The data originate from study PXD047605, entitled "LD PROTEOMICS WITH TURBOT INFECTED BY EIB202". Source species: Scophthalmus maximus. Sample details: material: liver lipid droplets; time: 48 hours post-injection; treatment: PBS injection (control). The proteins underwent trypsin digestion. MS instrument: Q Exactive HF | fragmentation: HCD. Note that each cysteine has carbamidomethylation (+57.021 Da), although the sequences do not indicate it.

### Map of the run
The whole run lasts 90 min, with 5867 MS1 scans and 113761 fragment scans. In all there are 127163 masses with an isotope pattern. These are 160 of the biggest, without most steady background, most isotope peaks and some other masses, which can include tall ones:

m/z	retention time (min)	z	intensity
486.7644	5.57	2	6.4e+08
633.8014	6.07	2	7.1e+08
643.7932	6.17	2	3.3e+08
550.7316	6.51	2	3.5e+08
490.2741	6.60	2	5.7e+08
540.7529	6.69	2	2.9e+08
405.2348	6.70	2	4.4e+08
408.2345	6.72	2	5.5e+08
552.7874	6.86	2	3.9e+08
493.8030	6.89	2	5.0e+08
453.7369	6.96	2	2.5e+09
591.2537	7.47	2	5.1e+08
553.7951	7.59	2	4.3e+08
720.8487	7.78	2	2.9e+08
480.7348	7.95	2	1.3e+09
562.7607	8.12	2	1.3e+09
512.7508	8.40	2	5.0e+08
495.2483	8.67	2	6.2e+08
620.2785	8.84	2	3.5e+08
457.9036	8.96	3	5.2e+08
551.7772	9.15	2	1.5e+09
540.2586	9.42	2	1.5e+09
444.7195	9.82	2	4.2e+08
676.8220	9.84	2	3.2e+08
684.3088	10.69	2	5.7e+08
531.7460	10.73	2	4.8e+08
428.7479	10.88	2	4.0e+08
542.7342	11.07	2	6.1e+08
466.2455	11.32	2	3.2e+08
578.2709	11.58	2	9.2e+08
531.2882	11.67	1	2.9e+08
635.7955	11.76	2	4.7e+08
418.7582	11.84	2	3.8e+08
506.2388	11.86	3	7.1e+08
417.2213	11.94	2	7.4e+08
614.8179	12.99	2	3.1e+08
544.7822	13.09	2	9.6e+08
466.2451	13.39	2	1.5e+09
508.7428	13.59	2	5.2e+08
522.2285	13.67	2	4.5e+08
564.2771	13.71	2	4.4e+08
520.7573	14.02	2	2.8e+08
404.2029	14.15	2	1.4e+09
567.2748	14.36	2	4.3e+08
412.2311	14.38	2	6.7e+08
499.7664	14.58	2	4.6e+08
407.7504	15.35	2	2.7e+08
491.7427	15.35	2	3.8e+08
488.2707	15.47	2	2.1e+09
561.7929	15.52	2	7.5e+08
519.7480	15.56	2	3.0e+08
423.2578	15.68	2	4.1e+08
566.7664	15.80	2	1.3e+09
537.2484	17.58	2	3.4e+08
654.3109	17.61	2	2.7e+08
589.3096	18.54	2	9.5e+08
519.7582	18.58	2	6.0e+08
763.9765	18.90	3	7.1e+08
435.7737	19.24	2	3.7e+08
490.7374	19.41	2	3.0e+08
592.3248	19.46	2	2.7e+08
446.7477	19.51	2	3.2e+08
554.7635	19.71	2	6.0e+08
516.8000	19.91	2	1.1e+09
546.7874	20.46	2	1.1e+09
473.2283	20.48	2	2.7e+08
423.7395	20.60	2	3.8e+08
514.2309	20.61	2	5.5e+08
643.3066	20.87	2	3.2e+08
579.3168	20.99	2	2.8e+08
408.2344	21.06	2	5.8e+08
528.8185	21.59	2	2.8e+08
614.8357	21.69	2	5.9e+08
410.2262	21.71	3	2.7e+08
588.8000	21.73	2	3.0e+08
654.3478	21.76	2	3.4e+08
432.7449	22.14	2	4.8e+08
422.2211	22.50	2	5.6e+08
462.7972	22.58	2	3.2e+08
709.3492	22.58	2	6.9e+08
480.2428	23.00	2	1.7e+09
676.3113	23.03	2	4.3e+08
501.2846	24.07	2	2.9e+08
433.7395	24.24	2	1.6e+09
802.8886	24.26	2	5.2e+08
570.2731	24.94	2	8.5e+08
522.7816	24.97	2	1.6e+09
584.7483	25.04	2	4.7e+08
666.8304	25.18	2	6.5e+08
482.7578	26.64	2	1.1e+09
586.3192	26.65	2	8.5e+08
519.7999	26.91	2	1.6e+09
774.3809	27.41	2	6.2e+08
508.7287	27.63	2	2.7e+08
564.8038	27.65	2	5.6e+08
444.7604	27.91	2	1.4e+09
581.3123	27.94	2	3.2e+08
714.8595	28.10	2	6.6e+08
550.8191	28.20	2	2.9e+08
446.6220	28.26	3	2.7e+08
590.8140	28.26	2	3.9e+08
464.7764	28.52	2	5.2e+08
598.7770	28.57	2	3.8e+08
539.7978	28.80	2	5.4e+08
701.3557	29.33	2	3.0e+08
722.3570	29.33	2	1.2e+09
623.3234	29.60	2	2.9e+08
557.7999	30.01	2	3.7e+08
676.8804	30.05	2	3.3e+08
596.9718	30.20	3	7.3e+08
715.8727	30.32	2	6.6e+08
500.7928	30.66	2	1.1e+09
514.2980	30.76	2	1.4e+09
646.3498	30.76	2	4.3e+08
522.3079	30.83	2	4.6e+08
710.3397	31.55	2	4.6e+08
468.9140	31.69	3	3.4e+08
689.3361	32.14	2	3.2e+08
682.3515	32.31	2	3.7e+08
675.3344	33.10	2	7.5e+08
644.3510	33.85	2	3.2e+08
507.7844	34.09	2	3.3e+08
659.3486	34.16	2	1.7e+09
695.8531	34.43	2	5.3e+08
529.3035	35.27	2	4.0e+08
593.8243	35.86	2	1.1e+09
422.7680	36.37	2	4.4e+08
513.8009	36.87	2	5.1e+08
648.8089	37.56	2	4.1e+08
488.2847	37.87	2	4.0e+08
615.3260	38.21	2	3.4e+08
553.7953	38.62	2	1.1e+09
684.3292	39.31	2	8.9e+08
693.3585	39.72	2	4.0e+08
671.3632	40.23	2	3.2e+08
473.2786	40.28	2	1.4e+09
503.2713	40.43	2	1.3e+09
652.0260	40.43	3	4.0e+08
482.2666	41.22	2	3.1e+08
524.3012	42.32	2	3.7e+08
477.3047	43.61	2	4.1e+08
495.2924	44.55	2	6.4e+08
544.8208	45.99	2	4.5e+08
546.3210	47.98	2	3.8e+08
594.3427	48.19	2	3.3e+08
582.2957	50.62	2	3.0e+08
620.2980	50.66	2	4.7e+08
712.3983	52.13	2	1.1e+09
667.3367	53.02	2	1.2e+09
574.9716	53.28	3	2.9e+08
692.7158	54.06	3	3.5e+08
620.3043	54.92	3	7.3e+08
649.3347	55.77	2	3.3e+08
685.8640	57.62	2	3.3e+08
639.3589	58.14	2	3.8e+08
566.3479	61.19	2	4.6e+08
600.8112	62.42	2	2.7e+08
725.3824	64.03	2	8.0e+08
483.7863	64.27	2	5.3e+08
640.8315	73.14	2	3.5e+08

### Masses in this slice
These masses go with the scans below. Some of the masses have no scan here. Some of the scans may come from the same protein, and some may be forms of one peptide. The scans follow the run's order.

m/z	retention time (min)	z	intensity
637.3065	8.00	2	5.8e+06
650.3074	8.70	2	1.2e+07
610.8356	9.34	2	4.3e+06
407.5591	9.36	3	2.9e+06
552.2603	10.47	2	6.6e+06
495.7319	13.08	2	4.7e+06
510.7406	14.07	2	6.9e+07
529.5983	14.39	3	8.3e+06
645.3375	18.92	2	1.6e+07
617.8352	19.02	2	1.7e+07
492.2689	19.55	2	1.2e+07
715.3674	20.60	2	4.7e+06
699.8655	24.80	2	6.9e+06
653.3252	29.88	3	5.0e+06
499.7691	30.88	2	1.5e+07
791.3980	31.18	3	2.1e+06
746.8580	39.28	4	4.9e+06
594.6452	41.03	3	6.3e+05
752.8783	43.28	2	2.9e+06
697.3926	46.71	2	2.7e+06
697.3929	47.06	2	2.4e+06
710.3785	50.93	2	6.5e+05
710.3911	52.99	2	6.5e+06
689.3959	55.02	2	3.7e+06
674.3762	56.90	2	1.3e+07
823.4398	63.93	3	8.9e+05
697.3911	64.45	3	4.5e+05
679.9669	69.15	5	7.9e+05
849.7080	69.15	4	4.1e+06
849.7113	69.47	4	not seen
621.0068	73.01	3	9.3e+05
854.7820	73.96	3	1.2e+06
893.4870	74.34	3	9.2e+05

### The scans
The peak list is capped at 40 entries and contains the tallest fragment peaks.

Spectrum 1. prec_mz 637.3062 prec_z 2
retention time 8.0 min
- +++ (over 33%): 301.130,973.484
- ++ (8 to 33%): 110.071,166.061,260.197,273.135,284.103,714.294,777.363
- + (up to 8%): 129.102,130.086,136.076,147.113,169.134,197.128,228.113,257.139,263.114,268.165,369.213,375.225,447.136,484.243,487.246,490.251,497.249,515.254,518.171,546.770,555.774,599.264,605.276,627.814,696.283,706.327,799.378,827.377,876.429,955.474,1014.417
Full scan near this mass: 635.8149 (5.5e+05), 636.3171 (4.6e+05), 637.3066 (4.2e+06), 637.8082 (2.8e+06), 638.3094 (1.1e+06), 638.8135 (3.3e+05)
Candidate: YHPVATDDDIK (firm, 99%)
Identified fragments: y9 = 973.484, b2 = 301.130, a2 = 273.135, y7 = 777.363, y2 = 260.197, H immonium = 110.071, y1 = 147.113, y9(2+) = 487.246, b9 = 1014.417, y10(2+) = 555.774, y8 = 876.429, y4 = 490.251, y6 = 706.327, y9-H2O = 955.474, y1-H2O = 129.102, int PV-CO = 169.134, int PVATDD = 599.264, y10-H2O(2+) = 546.770, int PV = 197.128, y5 = 605.276, int PVATD = 484.243, y1-NH3 = 130.086, Y immonium = 136.076, int PVA = 268.165, y3 = 375.225, int PVAT = 369.213, int TDDD = 447.136, b4 = 497.249

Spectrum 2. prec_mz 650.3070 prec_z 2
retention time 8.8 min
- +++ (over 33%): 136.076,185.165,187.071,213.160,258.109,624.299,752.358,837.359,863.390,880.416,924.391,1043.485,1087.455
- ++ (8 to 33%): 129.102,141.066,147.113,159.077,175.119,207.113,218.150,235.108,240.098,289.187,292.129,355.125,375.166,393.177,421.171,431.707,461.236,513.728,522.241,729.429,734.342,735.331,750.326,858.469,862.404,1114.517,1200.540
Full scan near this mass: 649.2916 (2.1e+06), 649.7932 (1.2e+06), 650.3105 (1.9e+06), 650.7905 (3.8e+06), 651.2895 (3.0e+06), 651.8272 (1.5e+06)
Candidate: VLYSSSEETER (firm, 99%)
Identified fragments: Y immonium = 136.076, y9 = 1087.455, a2 = 185.165, y8 = 924.391, b2 = 213.160, y7 = 837.359, y6 = 750.326, y1 = 175.119, y10 = 1200.540

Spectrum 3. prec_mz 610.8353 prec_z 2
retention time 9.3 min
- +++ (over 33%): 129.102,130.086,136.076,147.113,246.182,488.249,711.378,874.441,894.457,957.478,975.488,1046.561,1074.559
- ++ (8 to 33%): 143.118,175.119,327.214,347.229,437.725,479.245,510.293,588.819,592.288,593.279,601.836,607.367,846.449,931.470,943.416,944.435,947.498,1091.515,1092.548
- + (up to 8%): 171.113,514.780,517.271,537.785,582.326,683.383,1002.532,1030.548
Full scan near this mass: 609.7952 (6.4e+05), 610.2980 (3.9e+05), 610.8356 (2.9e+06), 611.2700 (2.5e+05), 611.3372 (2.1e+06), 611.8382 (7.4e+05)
Candidate: GLRPGTEYTVK (firm, 99%)
Identified fragments: y1 = 147.113, b9 = 975.488, b10 = 1074.559, y1-H2O = 129.102, b7 = 711.378, a10 = 1046.561, y1-NH3 = 130.086, b8 = 874.441, y2 = 246.182, b9-H2O = 957.478, b9(2+) = 488.249, Y immonium = 136.076, y8 = 894.457, prec-H2O(2+) = 601.836, b3 = 327.214, b9-H2O(2+) = 479.245, a9 = 947.498, y3 = 347.229, a2 = 143.118, y4 = 510.293, b8(2+) = 437.725, a8 = 846.449, y9-NH3(2+) = 517.271, a7 = 683.383, b2 = 171.113, b10(2+) = 537.785

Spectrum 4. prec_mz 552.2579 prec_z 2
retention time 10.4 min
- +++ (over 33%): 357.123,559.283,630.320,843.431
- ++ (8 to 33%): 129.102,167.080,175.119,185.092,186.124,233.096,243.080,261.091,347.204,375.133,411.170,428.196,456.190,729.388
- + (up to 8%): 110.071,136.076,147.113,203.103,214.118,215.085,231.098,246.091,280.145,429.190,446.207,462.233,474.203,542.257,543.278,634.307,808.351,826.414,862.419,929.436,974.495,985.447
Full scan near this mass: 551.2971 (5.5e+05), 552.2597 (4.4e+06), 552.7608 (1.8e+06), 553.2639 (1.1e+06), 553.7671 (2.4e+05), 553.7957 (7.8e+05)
Candidate: EMNVAPDATR (good, 90%)
Identified fragments: y5 = 559.283, y6 = 630.320, b3-H2O = 357.123, y8 = 843.431, a2 = 233.096, y7 = 729.388, y3 = 347.204, b3 = 375.133, y1 = 175.119, int NV-CO = 186.124, b2-H2O = 243.080, b2 = 261.091, b4-H2O = 456.190, int NV = 214.118, y5(2+) = 280.145, int MN = 246.091, b4 = 474.203, y4 = 462.233, a4 = 446.207, y5-NH3 = 542.257

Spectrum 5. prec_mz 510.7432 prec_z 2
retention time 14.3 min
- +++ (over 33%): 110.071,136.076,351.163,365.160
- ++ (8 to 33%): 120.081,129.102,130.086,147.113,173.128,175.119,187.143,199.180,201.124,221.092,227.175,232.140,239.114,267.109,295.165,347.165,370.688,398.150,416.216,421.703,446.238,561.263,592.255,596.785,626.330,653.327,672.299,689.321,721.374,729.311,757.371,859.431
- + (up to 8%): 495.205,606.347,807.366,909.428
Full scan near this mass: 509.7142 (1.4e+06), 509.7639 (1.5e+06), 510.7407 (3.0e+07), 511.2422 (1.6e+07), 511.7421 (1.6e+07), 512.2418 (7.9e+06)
Candidate: GDQDSVMLR (tentative, 45%); alternatively SLLEACDGR (speculative, 10%)
Different peptides fit this precursor.
Identified fragments (top candidate): y1 = 175.119

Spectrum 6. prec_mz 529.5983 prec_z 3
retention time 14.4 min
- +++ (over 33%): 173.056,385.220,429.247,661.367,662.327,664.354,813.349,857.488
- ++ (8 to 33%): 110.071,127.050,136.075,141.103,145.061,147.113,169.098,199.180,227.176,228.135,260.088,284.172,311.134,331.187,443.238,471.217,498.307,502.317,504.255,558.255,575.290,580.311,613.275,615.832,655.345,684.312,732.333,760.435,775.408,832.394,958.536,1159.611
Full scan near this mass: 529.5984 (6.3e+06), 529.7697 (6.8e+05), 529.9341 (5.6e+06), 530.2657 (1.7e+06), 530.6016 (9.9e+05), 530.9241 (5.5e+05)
Candidate: GDSPASNTPVYITHK (firm, 99%)
Identified fragments: y7 = 857.488, y5 = 661.367, y12(2+) = 664.354, b2 = 173.056, y7(2+) = 429.247, y3 = 385.220, y12(3+) = 443.238, Y immonium = 136.075, y4 = 498.307, y6 = 760.435, y11(2+) = 615.832, a2 = 145.061, y2 = 284.172, int PASNT = 471.217, y12-H2O(2+) = 655.345, H immonium = 110.071, y10(2+) = 580.311, b3 = 260.088, y1 = 147.113, y8 = 958.536, int PA = 169.098, y10 = 1159.611, y5(2+) = 331.187, int PA-CO = 141.103

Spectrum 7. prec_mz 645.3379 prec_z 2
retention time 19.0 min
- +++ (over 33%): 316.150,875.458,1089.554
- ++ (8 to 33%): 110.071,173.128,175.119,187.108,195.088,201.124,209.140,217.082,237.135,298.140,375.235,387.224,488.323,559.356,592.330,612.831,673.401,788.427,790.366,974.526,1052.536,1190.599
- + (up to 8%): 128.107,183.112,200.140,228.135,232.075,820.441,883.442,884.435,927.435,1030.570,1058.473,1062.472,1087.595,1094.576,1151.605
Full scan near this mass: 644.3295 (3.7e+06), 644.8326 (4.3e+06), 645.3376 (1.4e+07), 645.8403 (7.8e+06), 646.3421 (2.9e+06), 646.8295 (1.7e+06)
Candidate: VTDVSDNAITVR (firm, 99%)
Identified fragments: y8 = 875.458, y10 = 1089.554, b3 = 316.150, a2 = 173.128, y9 = 974.526, b2 = 201.124, b3-H2O = 298.140, y7 = 788.427, y6 = 673.401, int VS = 187.108, y3 = 375.235, y11 = 1190.599, y1 = 175.119, int TD = 217.082, y4 = 488.323, y5 = 559.356, b2-H2O = 183.112

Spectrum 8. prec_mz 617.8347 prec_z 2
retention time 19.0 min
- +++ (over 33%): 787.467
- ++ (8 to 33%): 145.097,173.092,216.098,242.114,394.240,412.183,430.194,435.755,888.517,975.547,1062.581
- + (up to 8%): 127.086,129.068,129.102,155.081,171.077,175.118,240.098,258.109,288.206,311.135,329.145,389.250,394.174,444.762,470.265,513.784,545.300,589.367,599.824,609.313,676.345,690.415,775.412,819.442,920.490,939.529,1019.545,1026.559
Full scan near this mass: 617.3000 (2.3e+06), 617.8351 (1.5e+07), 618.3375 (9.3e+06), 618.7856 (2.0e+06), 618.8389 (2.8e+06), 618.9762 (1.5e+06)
Candidate: ATSSTPTSITIR (firm, 99%)
Identified fragments: y7 = 787.467, y10 = 1062.581, y7(2+) = 394.240, y9 = 975.547, b2 = 173.092, y8 = 888.517, b3-H2O = 242.114, a2 = 145.097, y8-H2O(2+) = 435.755, b5-H2O = 430.194, b2-H2O = 155.081, b4-H2O = 329.145, y8(2+) = 444.762, y1 = 175.118, y5 = 589.367, y6 = 690.415, y3 = 389.250, y2 = 288.206

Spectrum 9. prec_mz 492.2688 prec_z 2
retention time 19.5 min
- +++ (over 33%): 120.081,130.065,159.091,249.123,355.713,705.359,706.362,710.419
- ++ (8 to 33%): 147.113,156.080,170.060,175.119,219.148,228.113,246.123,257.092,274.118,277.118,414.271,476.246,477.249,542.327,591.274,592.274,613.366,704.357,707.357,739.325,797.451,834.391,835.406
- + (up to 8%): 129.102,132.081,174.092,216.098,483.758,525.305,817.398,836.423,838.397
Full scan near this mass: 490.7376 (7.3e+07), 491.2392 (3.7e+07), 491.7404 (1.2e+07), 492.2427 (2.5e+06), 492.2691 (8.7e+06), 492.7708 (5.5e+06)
Candidate: WSPAQGPIK (firm, 99%)
Identified fragments: y7 = 710.419, y7(2+) = 355.713, W immonium = 159.091, y8 = 797.451, b2 = 274.118, y6 = 613.366, y4 = 414.271, a2 = 246.123, y1 = 147.113, y5 = 542.327, y1-H2O = 129.102, prec-NH3(2+) = 483.758, y5-NH3 = 525.305

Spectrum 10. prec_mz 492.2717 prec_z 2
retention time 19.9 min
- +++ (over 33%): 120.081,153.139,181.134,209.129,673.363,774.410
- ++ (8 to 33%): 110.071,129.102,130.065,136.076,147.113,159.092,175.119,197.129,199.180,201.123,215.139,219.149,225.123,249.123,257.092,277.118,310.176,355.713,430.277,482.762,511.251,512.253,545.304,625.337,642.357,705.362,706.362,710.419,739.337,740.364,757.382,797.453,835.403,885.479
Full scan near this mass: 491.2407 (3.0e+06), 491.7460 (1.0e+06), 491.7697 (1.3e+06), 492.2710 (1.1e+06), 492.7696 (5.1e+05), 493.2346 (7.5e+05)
Same precursor as scan 9 and at about the same time. Recurring here: that scan's y1, y7, y7(2+) and y8.
Candidate: WSPAQGPIK (good, 90%)
Identified fragments: y7 = 710.419, y1-H2O = 129.102, y7(2+) = 355.713, y1 = 147.113, W immonium = 159.092, y8 = 797.453

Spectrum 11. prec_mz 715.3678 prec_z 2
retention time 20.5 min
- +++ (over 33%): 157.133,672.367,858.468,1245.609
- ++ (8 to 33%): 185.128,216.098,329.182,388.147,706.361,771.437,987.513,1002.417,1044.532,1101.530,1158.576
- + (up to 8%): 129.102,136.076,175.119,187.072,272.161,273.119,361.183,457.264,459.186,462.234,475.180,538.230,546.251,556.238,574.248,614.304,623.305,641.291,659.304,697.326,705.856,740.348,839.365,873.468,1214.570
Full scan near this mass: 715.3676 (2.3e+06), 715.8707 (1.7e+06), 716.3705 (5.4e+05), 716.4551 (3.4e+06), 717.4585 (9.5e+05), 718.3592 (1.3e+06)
Candidate: AISGGGESVPLTGER (firm, 99%)
Identified fragments: y6 = 672.367, a2 = 157.133, y13 = 1245.609, y8 = 858.468, y12 = 1158.576, b2 = 185.128, y7 = 771.437, y10 = 1044.532, b4 = 329.182, prec-H2O(2+) = 706.361, y9 = 987.513, y3 = 361.183, b3 = 272.161, y4 = 462.234, y1 = 175.119, y13(2+) = 623.305, b8 = 659.304, y13-H2O(2+) = 614.304, int GE = 187.072, b8-H2O = 641.291

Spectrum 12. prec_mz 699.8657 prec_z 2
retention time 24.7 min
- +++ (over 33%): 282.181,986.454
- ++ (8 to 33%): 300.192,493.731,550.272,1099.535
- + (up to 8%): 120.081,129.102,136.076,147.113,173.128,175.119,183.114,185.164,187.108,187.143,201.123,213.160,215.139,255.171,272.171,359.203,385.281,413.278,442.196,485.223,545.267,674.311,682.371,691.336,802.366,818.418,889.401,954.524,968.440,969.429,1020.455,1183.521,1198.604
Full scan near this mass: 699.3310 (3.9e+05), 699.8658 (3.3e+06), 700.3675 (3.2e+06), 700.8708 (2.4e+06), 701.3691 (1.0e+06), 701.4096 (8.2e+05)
Candidate: LSVLPSQEGESPR (firm, 99%)
Identified fragments: y9 = 986.454, b3-H2O = 282.181, y9(2+) = 493.731, b3 = 300.192, y10(2+) = 550.272, y10 = 1099.535, b2 = 201.123, y8 = 889.401, a4 = 385.281, y5 = 545.267, y6 = 674.311, b4 = 413.278, y7 = 802.366, int VL-CO = 185.164, y3 = 359.203, y9-NH3 = 969.429, y11 = 1198.604, y1 = 175.119, int SV = 187.108, y9-H2O = 968.440, a2 = 173.128, int VL = 213.160, b2-H2O = 183.114, y2 = 272.171, int PSQE = 442.196

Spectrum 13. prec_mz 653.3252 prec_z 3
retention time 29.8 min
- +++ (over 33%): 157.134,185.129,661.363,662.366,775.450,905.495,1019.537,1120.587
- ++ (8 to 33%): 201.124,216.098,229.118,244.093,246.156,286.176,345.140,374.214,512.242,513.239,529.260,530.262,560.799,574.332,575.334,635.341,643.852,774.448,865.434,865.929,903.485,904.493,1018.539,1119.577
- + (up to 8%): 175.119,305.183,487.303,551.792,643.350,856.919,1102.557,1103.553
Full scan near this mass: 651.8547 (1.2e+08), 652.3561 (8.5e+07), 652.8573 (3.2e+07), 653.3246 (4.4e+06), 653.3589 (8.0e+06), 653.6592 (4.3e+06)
Candidate: VESNTNTGDLTVHWVASK (tentative, 60%)
Identified fragments: a2 = 201.124, b2 = 229.118, y16(2+) M+1 = 865.929, y16(2+) = 865.434, b5-H2O = 513.239, y16-NH3(2+) = 856.919, y3 = 305.183
Likely also present: ALTNEISSLQAR, charge 2, m/z 651.85; its peaks: y1 = 175.119, b2 = 185.129, y2 = 246.156, b3 = 286.176, y3 = 374.214, y4 = 487.303, b5 = 529.260, y5 = 574.332, y6 = 661.363, y7 = 774.448, y8 = 903.485

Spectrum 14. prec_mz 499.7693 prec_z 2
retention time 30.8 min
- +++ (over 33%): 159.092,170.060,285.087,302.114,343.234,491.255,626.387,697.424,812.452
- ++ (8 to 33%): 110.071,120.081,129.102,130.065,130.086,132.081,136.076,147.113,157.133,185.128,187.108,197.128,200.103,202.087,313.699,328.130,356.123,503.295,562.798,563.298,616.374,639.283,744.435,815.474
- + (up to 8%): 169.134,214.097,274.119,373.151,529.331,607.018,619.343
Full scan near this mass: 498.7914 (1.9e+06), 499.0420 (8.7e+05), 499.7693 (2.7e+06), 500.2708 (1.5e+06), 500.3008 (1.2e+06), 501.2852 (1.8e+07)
Candidate: WDAPSVPVK (firm, 99%)
Identified fragments: y3 = 343.234, W immonium = 159.092, y6 = 626.387, y7 = 697.424, y8 = 812.452, b2 = 302.114, prec-NH3(2+) = 491.255, y1 = 147.113, y1-H2O = 129.102, y6(2+) = 313.699, y1-NH3 = 130.086, int SV = 187.108, int VP = 197.128, a2 = 274.119, b3 = 373.151, int VP-CO = 169.134, y5 = 529.331

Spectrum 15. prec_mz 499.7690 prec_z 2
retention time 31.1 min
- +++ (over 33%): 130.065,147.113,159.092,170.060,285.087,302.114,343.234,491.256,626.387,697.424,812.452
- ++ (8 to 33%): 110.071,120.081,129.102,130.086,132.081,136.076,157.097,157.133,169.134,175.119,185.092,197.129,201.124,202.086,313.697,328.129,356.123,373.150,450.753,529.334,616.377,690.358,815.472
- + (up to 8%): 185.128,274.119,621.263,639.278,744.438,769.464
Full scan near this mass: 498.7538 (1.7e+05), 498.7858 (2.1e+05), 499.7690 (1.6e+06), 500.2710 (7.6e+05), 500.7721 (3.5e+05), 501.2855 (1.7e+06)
Same precursor as scan 14 and at about the same time. The peaks in common include scan 14's b3, y1, y3, y5, y6, y6(2+), y7 and y8.
Candidate: WDAPSVPVK (firm, 99%)
Identified fragments: W immonium = 159.092, y3 = 343.234, y6 = 626.387, y7 = 697.424, y8 = 812.452, prec-NH3(2+) = 491.256, b2 = 302.114, y1 = 147.113, y1-H2O = 129.102, y1-NH3 = 130.086, y6(2+) = 313.697, int VP = 197.129, b3 = 373.150, y5 = 529.334, int PS-CO = 157.097, int PS = 185.092, int VP-CO = 169.134, a2 = 274.119

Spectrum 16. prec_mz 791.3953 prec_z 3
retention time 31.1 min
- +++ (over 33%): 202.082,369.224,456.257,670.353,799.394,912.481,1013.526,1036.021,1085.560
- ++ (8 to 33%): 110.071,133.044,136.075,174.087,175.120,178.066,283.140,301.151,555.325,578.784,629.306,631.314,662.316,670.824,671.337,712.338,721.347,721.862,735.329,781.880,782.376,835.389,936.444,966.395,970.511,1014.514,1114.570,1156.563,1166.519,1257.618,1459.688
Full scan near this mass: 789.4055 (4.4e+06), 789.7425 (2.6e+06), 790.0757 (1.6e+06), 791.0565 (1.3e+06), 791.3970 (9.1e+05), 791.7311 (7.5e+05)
Candidate: NSVSSRPLEGETTTLEDVSPPR as its M+1 isotope (firm, 99%)
Identified fragments: y7 = 799.394, y3 = 369.224, y19(2+) = 1036.021, y6 = 670.353, y4 = 456.257, y8 = 912.481, y9 = 1013.526, b2 = 202.082, y20(2+) = 1085.560, y5 = 555.325, b11 = 1156.563, b14-H2O(2+) = 721.347, b3 = 301.151, y7-NH3 = 782.376, b3-H2O = 283.140, y1 = 175.120, b13-H2O(2+) = 670.824, b6 = 631.314, b11(2+) = 578.784, a2 = 174.087, y10 = 1114.570, b12(2+) = 629.306, b12 = 1257.618, b14 = 1459.688

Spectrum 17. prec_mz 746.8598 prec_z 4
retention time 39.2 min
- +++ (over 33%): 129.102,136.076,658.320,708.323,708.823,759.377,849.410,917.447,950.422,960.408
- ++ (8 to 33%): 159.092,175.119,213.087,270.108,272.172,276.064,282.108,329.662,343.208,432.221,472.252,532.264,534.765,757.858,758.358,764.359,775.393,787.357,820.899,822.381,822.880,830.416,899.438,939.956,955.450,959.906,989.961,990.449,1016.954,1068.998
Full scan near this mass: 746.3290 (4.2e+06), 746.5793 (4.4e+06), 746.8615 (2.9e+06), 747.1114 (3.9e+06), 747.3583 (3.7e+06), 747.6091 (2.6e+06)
Candidate: STKPDSPTNVHFTDIGPDSASATWEAPR (good, 90%)
Identified fragments: b16(2+) = 849.410, y6 = 759.377, y8 = 917.447, b15(2+) = 820.899, y4 = 472.252, y7 = 830.416, b14(2+) = 764.359, y3 = 343.208, b18(2+) = 955.450, b19-NH3(2+) = 990.449, y1 = 175.119, y2 = 272.172, y8-H2O = 899.438, b19-H2O(2+) = 989.961, int PD = 213.087, int GPD = 270.108, b21-H2O(2+) = 1068.998

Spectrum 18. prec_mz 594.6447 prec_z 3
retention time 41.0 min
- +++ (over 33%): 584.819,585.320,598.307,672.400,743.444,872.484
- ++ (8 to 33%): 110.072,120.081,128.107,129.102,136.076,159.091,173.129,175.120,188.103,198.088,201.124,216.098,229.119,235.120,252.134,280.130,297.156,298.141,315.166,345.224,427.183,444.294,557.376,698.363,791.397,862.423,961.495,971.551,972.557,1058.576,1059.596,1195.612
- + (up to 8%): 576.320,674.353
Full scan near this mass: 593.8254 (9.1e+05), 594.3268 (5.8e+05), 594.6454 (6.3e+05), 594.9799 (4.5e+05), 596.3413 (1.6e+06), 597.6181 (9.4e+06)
Candidate: VTWTVPHVSTPSDISR (good, 90%)
Identified fragments: y11(2+) = 598.307, a2 = 173.129, b2 = 201.124, y1 = 175.120, y8 = 862.423, y11 = 1195.612, W immonium = 159.091, y14(2+) = 791.397, H immonium = 110.072, y9 = 961.495, y13(2+) = 698.363, y6 = 674.353
Likely also present: QSVEADIVGLR, charge 2, m/z 593.83; its peaks: b2 = 216.098, b3 = 315.166, y3 = 345.224, y4 = 444.294, y5 = 557.376, y6 = 672.400, y7 = 743.444, y8 = 872.484, y9 = 971.551

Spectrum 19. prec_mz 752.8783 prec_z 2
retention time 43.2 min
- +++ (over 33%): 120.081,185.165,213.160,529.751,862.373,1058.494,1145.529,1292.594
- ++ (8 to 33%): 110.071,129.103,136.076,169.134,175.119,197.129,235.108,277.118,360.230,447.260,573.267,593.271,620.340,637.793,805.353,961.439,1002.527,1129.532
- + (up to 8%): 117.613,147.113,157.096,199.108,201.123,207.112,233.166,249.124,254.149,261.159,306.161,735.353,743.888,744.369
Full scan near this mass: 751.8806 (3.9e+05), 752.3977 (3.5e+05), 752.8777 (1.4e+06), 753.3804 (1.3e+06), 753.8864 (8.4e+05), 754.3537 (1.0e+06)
Candidate: VIFSPVGPDGTEMR (firm, 99%)
Identified fragments: y10 = 1058.494, a2 = 185.165, y8 = 862.373, y10(2+) = 529.751, b2 = 213.160, y12 = 1292.594, y11 = 1145.529, F immonium = 120.081, y7 = 805.353, y11(2+) = 573.267, y5 = 593.271, y9 = 961.439, b3 = 360.230, int FS = 235.108, b4 = 447.260, int PV = 197.129, int PV-CO = 169.134, int VG-CO = 129.103, y12-H2O(2+) = 637.793, y1 = 175.119, y2 = 306.161, int IF-CO = 233.166, int FS-CO = 207.112, int IF = 261.159, prec-NH3(2+) = 744.369, int VG = 157.096, int PVG = 254.149

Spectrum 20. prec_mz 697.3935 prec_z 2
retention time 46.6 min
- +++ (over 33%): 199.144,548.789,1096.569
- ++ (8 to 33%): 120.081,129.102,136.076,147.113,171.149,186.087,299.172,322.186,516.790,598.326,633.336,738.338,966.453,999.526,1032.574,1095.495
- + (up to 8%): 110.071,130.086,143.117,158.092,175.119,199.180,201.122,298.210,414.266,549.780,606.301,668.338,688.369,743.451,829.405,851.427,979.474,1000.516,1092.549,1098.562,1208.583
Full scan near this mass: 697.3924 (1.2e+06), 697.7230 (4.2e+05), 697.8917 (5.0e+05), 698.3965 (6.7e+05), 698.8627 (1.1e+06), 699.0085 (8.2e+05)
Candidate: VVVPGLM(+15.99)VATTYK (good, 90%)
Identified fragments: y10(2+) = 548.789, b2 = 199.144, y10 = 1096.569, a2 = 171.149, y10-CH4SO = 1032.574, y11(2+) = 598.326, Y immonium = 136.076, y1-H2O = 129.102, y1 = 147.113, y9 = 999.526, y10-CH4SO(2+) = 516.790, b3 = 298.210, y7 = 829.405, y1-NH3 = 130.086

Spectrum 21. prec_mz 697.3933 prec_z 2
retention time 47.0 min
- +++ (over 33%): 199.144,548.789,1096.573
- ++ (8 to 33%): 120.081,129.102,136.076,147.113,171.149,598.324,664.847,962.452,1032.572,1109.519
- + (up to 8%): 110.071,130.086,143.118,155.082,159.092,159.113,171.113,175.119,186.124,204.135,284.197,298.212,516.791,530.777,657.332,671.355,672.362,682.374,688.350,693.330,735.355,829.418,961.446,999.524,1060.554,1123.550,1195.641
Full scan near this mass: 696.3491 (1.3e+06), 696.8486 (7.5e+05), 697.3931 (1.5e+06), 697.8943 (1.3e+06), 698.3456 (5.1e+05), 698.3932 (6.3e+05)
The same precursor as scan 20 and at about the same time. Shared peaks include that scan's b2, b3, y1, y7, y9, y10, y10(2+) and y11(2+).
Candidate: VVVPGLM(+15.99)VATTYK (firm, 99%)
Identified fragments: y10(2+) = 548.789, b2 = 199.144, y10 = 1096.573, a2 = 171.149, y10-CH4SO = 1032.572, y11(2+) = 598.324, Y immonium = 136.076, y1 = 147.113, y1-H2O = 129.102, y9 = 999.524, b3 = 298.212, y6 = 682.374, y1-NH3 = 130.086, y11 = 1195.641, y10-CH4SO(2+) = 516.791, y7 = 829.418, int GL = 171.113, int GL-CO = 143.118, int PG = 155.082

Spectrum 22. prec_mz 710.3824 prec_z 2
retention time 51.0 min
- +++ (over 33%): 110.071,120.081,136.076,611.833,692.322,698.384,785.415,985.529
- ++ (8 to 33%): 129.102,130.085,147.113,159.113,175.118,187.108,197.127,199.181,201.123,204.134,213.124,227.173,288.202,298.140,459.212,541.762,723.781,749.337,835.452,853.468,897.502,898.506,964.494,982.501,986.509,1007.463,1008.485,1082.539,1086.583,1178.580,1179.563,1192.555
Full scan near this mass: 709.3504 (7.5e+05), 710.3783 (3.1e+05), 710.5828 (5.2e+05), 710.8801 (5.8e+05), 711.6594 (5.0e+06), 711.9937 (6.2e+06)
Candidate: SVFTSLSPPTDLR (good, 90%)
Identified fragments: F immonium = 120.081, y6 = 698.384, y7 = 785.415, y9 = 985.529, y8 = 898.506, y10 = 1086.583, y2 = 288.202, b2 = 187.108, a2 = 159.113, int SL = 201.123, y1 = 175.118

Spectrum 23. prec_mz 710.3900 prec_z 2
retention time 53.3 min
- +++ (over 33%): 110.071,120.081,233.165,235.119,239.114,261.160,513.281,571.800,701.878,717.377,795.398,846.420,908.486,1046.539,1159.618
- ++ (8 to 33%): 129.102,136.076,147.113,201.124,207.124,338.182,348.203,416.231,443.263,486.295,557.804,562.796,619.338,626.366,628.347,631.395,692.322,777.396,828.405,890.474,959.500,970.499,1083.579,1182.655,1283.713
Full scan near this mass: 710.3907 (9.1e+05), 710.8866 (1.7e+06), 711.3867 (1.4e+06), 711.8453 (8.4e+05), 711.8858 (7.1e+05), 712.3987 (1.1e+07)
Candidate: LFLSIEGSSPIEK (firm, 99%)
Identified fragments: y11-NH3(2+) = 571.800, b2 = 261.160, y8 = 846.420, a2 = 233.165, y10 = 1046.539, F immonium = 120.081, y7 = 717.377, prec-NH3(2+) = 701.878, y11 = 1159.618, y9 = 959.500, y1-H2O = 129.102, int LS = 201.124, y4 = 486.295, y1 = 147.113, b4-H2O = 443.263, y8-H2O = 828.405

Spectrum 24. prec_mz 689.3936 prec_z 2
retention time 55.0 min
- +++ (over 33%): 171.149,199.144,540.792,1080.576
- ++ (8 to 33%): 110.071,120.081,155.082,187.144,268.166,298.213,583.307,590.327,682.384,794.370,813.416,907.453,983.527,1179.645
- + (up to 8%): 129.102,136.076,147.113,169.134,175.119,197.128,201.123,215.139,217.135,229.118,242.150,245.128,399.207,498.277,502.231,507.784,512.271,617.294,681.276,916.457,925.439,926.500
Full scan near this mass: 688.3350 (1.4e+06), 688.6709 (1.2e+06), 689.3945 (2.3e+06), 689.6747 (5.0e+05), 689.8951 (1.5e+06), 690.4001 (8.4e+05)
Compared with scan 21, the neutral mass is about 16.00 Da lighter. Recurring here: that scan's b2, b3, y1 and y6. Shifted by that mass, divided by the ion's charge: scan 21's y7 to 813.416, y9 to 983.527, y10 to 1080.576, y10(2+) to 540.792, y11 to 1179.645.
Candidate: VVVPGLMVATTYK (firm, 99%)
Identified fragments: y10 = 1080.576, b2 = 199.144, y10(2+) = 540.792, a2 = 171.149, y9 = 983.527, y7 = 813.416, y6 = 682.384, y5 = 583.307, y11(2+) = 590.327, int PG = 155.082, y11 = 1179.645, b3 = 298.213, int PGL = 268.166, y8 = 926.500, y1 = 147.113, Y immonium = 136.076, y1-H2O = 129.102, int PGLM = 399.207, int PGLMV = 498.277, y4 = 512.271, int VP-CO = 169.134, int VP = 197.128

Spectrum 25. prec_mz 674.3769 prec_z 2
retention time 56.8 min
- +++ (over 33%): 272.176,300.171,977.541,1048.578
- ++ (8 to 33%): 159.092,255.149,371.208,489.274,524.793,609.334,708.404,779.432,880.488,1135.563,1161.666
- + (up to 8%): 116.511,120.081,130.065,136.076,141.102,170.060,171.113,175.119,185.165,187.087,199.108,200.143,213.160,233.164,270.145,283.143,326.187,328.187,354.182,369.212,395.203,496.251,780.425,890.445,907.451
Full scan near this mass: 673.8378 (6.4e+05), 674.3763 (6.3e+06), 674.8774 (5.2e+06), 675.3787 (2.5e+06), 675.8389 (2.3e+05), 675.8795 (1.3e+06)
Candidate: WLAPTAVITGYR (firm, 99%)
Identified fragments: y9 = 977.541, y10 = 1048.578, a2 = 272.176, b2 = 300.171, y9(2+) = 489.274, b3 = 371.208, y5 = 609.334, W immonium = 159.092, y8 = 880.488, y6 = 708.404, y11 = 1161.666, y10(2+) = 524.793, int VI-CO = 185.165, y4 = 496.251, int APT = 270.145, int PT = 199.108, int VI = 213.160, int AV = 171.113, int PTAV = 369.212, y1 = 175.119, y3 = 395.203, Y immonium = 136.076

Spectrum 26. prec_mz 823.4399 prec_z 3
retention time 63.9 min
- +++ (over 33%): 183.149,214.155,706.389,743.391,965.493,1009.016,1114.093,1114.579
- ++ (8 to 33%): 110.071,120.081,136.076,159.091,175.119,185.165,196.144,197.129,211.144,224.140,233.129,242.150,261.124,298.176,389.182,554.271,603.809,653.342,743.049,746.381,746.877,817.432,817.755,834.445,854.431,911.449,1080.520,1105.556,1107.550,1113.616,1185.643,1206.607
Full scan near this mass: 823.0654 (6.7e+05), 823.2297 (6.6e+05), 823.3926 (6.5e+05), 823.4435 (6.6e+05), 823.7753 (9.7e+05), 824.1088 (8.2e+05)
Candidate: QLPISPNAYADITHLQPGTLYR (good, 90%)
Identified fragments: y20(2+) = 1114.093, a2 = 214.155, y17(2+) = 965.493, y18(2+) = 1009.016, y6 = 706.389, int LP-CO = 183.149, b2 = 242.150, int PIS = 298.176, y7 = 834.445, Y immonium = 136.076, b2-H2O = 224.140, int LP = 211.144, prec-NH3(3+) = 817.755, H immonium = 110.071, y10 = 1185.643, y20-NH3(2+) = 1105.556, prec-H2O(3+) = 817.432, y1 = 175.119

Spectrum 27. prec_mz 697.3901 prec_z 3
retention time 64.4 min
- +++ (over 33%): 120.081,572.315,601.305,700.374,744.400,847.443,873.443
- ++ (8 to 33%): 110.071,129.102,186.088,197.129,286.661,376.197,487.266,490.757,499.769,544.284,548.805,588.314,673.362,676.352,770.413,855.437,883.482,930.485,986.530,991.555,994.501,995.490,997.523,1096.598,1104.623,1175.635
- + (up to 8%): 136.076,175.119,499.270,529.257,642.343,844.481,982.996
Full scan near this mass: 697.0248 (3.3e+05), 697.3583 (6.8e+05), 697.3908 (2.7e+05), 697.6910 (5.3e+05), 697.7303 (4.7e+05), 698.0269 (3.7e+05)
Candidate: TKIETITGFLIEATPVGGSR (good, 90%)
Identified fragments: y6 = 572.315, y9 = 873.443, F immonium = 120.081, y8 = 744.400, y7 = 673.362, b10 = 1104.623, b9 = 991.555, y6(2+) = 286.661, y9-H2O = 855.437, y10 = 986.530, y4 = 376.197, int PV = 197.129, y1 = 175.119, b8 = 844.481

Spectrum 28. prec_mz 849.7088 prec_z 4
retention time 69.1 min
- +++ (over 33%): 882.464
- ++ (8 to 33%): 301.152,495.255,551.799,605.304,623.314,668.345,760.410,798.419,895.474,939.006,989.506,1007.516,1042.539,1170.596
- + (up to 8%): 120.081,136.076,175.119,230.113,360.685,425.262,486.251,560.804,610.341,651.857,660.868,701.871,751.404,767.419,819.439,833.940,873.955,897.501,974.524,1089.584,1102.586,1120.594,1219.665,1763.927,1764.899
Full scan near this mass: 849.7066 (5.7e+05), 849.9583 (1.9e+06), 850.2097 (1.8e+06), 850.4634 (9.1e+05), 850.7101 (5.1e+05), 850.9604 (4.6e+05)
Candidate: GHLESVPVSTIVTQAIPAPTNLQFGAVGADHIR (firm, 99%)
Identified fragments: y17(2+) = 882.464, y15(2+) = 798.419, y18(2+) = 939.006, b6 = 623.314, b11-H2O(2+) = 551.799, y9 = 895.474, b10-H2O = 989.506, b15(2+) = 760.410, b10-H2O(2+) = 495.255, y10 = 1042.539, y11 = 1170.596, b6-H2O = 605.304, int TQA = 301.152, b10 = 1007.516, y6 = 668.345, y19(2+) = 974.524, b11 = 1120.594, y7 = 767.419, y17 = 1763.927, y17-NH3(2+) = 873.955, int TQ = 230.113, b12(2+) = 610.341, b12 = 1219.665, F immonium = 120.081, b11(2+) = 560.804, y16(2+) = 833.940, b13-H2O(2+) = 651.857, b13(2+) = 660.868, b15-H2O(2+) = 751.404, y3 = 425.262, b11-H2O = 1102.586, b8 = 819.439, b7(2+) = 360.685, y1 = 175.119

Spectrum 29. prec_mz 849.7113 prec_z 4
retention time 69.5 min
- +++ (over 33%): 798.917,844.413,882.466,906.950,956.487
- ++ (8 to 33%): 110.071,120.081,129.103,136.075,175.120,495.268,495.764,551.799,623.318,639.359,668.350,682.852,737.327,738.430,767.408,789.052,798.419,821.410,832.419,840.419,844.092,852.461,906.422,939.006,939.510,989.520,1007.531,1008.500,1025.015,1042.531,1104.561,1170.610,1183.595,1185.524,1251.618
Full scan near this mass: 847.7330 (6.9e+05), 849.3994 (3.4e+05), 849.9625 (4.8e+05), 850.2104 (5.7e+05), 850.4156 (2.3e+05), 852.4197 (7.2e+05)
Same precursor as scan 28 and at about the same time. Shared peaks include scan 28's y1, y6, y7, y10, y11, y15(2+), y17(2+) and y18(2+).
Candidate: GHLESVPVSTIVTQAIPAPTNLQFGAVGADHIR (good, 90%)
Identified fragments: y17(2+) = 882.466, y15(2+) M+1 = 798.917, F immonium = 120.081, y15(2+) = 798.419, y18(2+) M+1 = 939.510, y1 = 175.120, H immonium = 110.071, y18(2+) = 939.006, b11-H2O(2+) = 551.799, b10-H2O = 989.520, y10 = 1042.531, b10 = 1007.531, y6 = 668.350, b6 = 623.318, y7 = 767.408, y11 = 1170.610

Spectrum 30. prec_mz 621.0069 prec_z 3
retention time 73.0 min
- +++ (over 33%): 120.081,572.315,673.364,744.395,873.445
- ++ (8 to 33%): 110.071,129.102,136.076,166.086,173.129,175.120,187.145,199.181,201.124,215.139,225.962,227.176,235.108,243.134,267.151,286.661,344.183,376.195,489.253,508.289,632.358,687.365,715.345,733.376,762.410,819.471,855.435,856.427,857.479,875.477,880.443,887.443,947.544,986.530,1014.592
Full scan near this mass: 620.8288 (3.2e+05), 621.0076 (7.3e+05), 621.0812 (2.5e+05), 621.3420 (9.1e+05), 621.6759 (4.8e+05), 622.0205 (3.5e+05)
Relative to scan 27, this peptide measures about 229.15 Da lighter. Recurring here: scan 27's y1, y4, y6, y6(2+), y7, y8, y9 and y10. Moved by the same mass: that scan's b9 to 762.410 (b7 here).
Candidate: IETITGFLIEATPVGGSR (firm, 99%)
Identified fragments: y6 = 572.315, y8 = 744.395, F immonium = 120.081, y9 = 873.445, y7 = 673.364, b2 = 243.134, a2 = 215.139, y6(2+) = 286.661, int LI-CO = 199.181, b8-H2O = 857.479, y4 = 376.195, int LI = 227.176, y10 = 986.530, y9-H2O = 855.435, y1 = 175.120, b7 = 762.410, b3 = 344.183

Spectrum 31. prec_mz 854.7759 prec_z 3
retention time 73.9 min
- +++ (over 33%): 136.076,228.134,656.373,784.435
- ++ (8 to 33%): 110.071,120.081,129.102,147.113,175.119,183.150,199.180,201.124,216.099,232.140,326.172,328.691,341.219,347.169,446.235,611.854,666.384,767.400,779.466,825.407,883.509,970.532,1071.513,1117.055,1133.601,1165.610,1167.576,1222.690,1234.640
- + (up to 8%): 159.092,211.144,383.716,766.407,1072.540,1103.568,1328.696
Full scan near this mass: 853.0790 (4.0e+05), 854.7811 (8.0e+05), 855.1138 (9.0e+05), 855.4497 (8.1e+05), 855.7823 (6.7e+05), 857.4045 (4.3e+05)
Candidate: INIPDLISGNQYTYSVQPIVN(+0.98)GR (firm, 99%)
Identified fragments: y6 = 656.373, b2 = 228.134, Y immonium = 136.076, y7 = 784.435, y2 = 232.140, b7 = 779.466, y9 = 970.532, y3 = 347.169, y7-NH3 = 767.400, y10 = 1133.601, b6 = 666.384, y11 = 1234.640, y8 = 883.509, b3 = 341.219, y6(2+) = 328.691, y4 = 446.235, int IP-CO = 183.150, int IS = 201.124, b11 = 1165.610, y1 = 175.119, int IPD = 326.172, int IP = 211.144, b12 = 1328.696

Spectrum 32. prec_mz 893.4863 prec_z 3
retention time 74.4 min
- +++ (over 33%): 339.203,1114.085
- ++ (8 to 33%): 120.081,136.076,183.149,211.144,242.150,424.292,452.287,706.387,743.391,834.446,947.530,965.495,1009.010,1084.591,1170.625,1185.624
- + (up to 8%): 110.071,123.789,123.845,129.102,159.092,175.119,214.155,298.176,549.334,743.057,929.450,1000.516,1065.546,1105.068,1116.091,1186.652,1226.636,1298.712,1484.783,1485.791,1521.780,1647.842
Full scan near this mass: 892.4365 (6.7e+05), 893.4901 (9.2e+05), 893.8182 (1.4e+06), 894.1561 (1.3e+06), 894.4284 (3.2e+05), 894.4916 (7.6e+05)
Relative to scan 26, the neutral mass is about 210.14 Da heavier. Shared peaks include that scan's y1, y6, y7, y17(2+), y18(2+) and y20(2+). Shifted by that mass: that scan's b2 to 452.287 (b4 here).
Candidate: PLQLPISPNAYADITHLQPGTLYR (firm, 99%)
Identified fragments: y20(2+) = 1114.085, b3 = 339.203, y17(2+) = 965.495, b4 = 452.287, y6 = 706.387, y18(2+) = 1009.010, a2 = 183.149, y21(2+) = 1170.625, b2 = 211.144, y7 = 834.446, Y immonium = 136.076, int LQ = 242.150, y9 = 1084.591, a4 = 424.292, y8 = 947.530, y1 = 175.119, y19(2+) = 1065.546, int LQ-CO = 214.155, y14 = 1647.842, H immonium = 110.071, y13 M+1 = 1485.791, int PIS = 298.176, y20-H2O(2+) = 1105.068, y11 = 1298.712, y13 = 1484.783, b5 = 549.334

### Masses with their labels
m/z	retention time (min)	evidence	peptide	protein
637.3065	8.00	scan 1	YHPVATDDDIK	fn1b
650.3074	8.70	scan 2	VLYSSSEETER	fn1b
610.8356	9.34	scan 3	GLRPGTEYTVK	fn1b
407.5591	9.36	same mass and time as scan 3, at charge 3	GLRPGTEYTVK	fn1b
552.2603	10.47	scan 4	EMNVAPDATR	fn1b
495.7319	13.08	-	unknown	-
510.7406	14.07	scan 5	GDQDSVMLR (only a guess)	fn1b, if the peptide is right
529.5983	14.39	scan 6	GDSPASNTPVYITHK	fn1b
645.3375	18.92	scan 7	VTDVSDNAITVR	fn1b
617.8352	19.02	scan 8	ATSSTPTSITIR	fn1b
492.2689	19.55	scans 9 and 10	WSPAQGPIK	fn1b
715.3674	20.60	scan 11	AISGGGESVPLTGER	fn1b
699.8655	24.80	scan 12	LSVLPSQEGESPR	fn1b
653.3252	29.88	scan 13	VESNTNTGDLTVHWVASK (uncertain)	fn1b, if the peptide is right
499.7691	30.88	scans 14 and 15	WDAPSVPVK	fn1b
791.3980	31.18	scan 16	NSVSSRPLEGETTTLEDVSPPR as its M+1 isotope	fn1b
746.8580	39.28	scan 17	STKPDSPTNVHFTDIGPDSASATWEAPR	fn1b
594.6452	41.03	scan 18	VTWTVPHVSTPSDISR	fn1b
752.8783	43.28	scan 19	VIFSPVGPDGTEMR	fn1b
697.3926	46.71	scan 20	VVVPGLM(+15.99)VATTYK	fn1b
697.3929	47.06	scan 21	VVVPGLM(+15.99)VATTYK	fn1b
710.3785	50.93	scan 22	SVFTSLSPPTDLR	fn1b
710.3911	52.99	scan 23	LFLSIEGSSPIEK	fn1b
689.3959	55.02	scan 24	VVVPGLMVATTYK	fn1b
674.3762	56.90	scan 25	WLAPTAVITGYR	fn1b
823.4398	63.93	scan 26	QLPISPNAYADITHLQPGTLYR	fn1b
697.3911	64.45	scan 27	TKIETITGFLIEATPVGGSR	fn1b
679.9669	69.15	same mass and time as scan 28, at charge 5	GHLESVPVSTIVTQAIPAPTNLQFGAVGADHIR	fn1b
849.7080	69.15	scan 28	GHLESVPVSTIVTQAIPAPTNLQFGAVGADHIR	fn1b
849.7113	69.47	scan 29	GHLESVPVSTIVTQAIPAPTNLQFGAVGADHIR	fn1b
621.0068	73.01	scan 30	IETITGFLIEATPVGGSR	fn1b
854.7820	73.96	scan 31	INIPDLISGNQYTYSVQPIVN(+0.98)GR	fn1b
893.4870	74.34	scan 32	PLQLPISPNAYADITHLQPGTLYR	fn1b

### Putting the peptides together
- Scans 1, 2, 3, 4, 6, 7, 8, 9, 10, 11, 12, 14, 15, 16, 17, 18, 19, 20, 21, 22, 23, 24, 25, 26, 27, 28, 29, 30, 31 and 32: 25 peptides of Fibronectin (fn1b, A0A8D3DTB3). These scans cover residues 929-966, 971-1013, 1021-1033, 1108-1120, 1129-1151, 1160-1172, 1243-1291, 1296-1306, 1372-1383, 1449-1469, 1517-1531, 1542-1562, 1657-1667, 1684-1694, 1760-1782, 1790-1811 and 1829-1848 of its 2376 residues. Scans 5 and 13 may belong here too.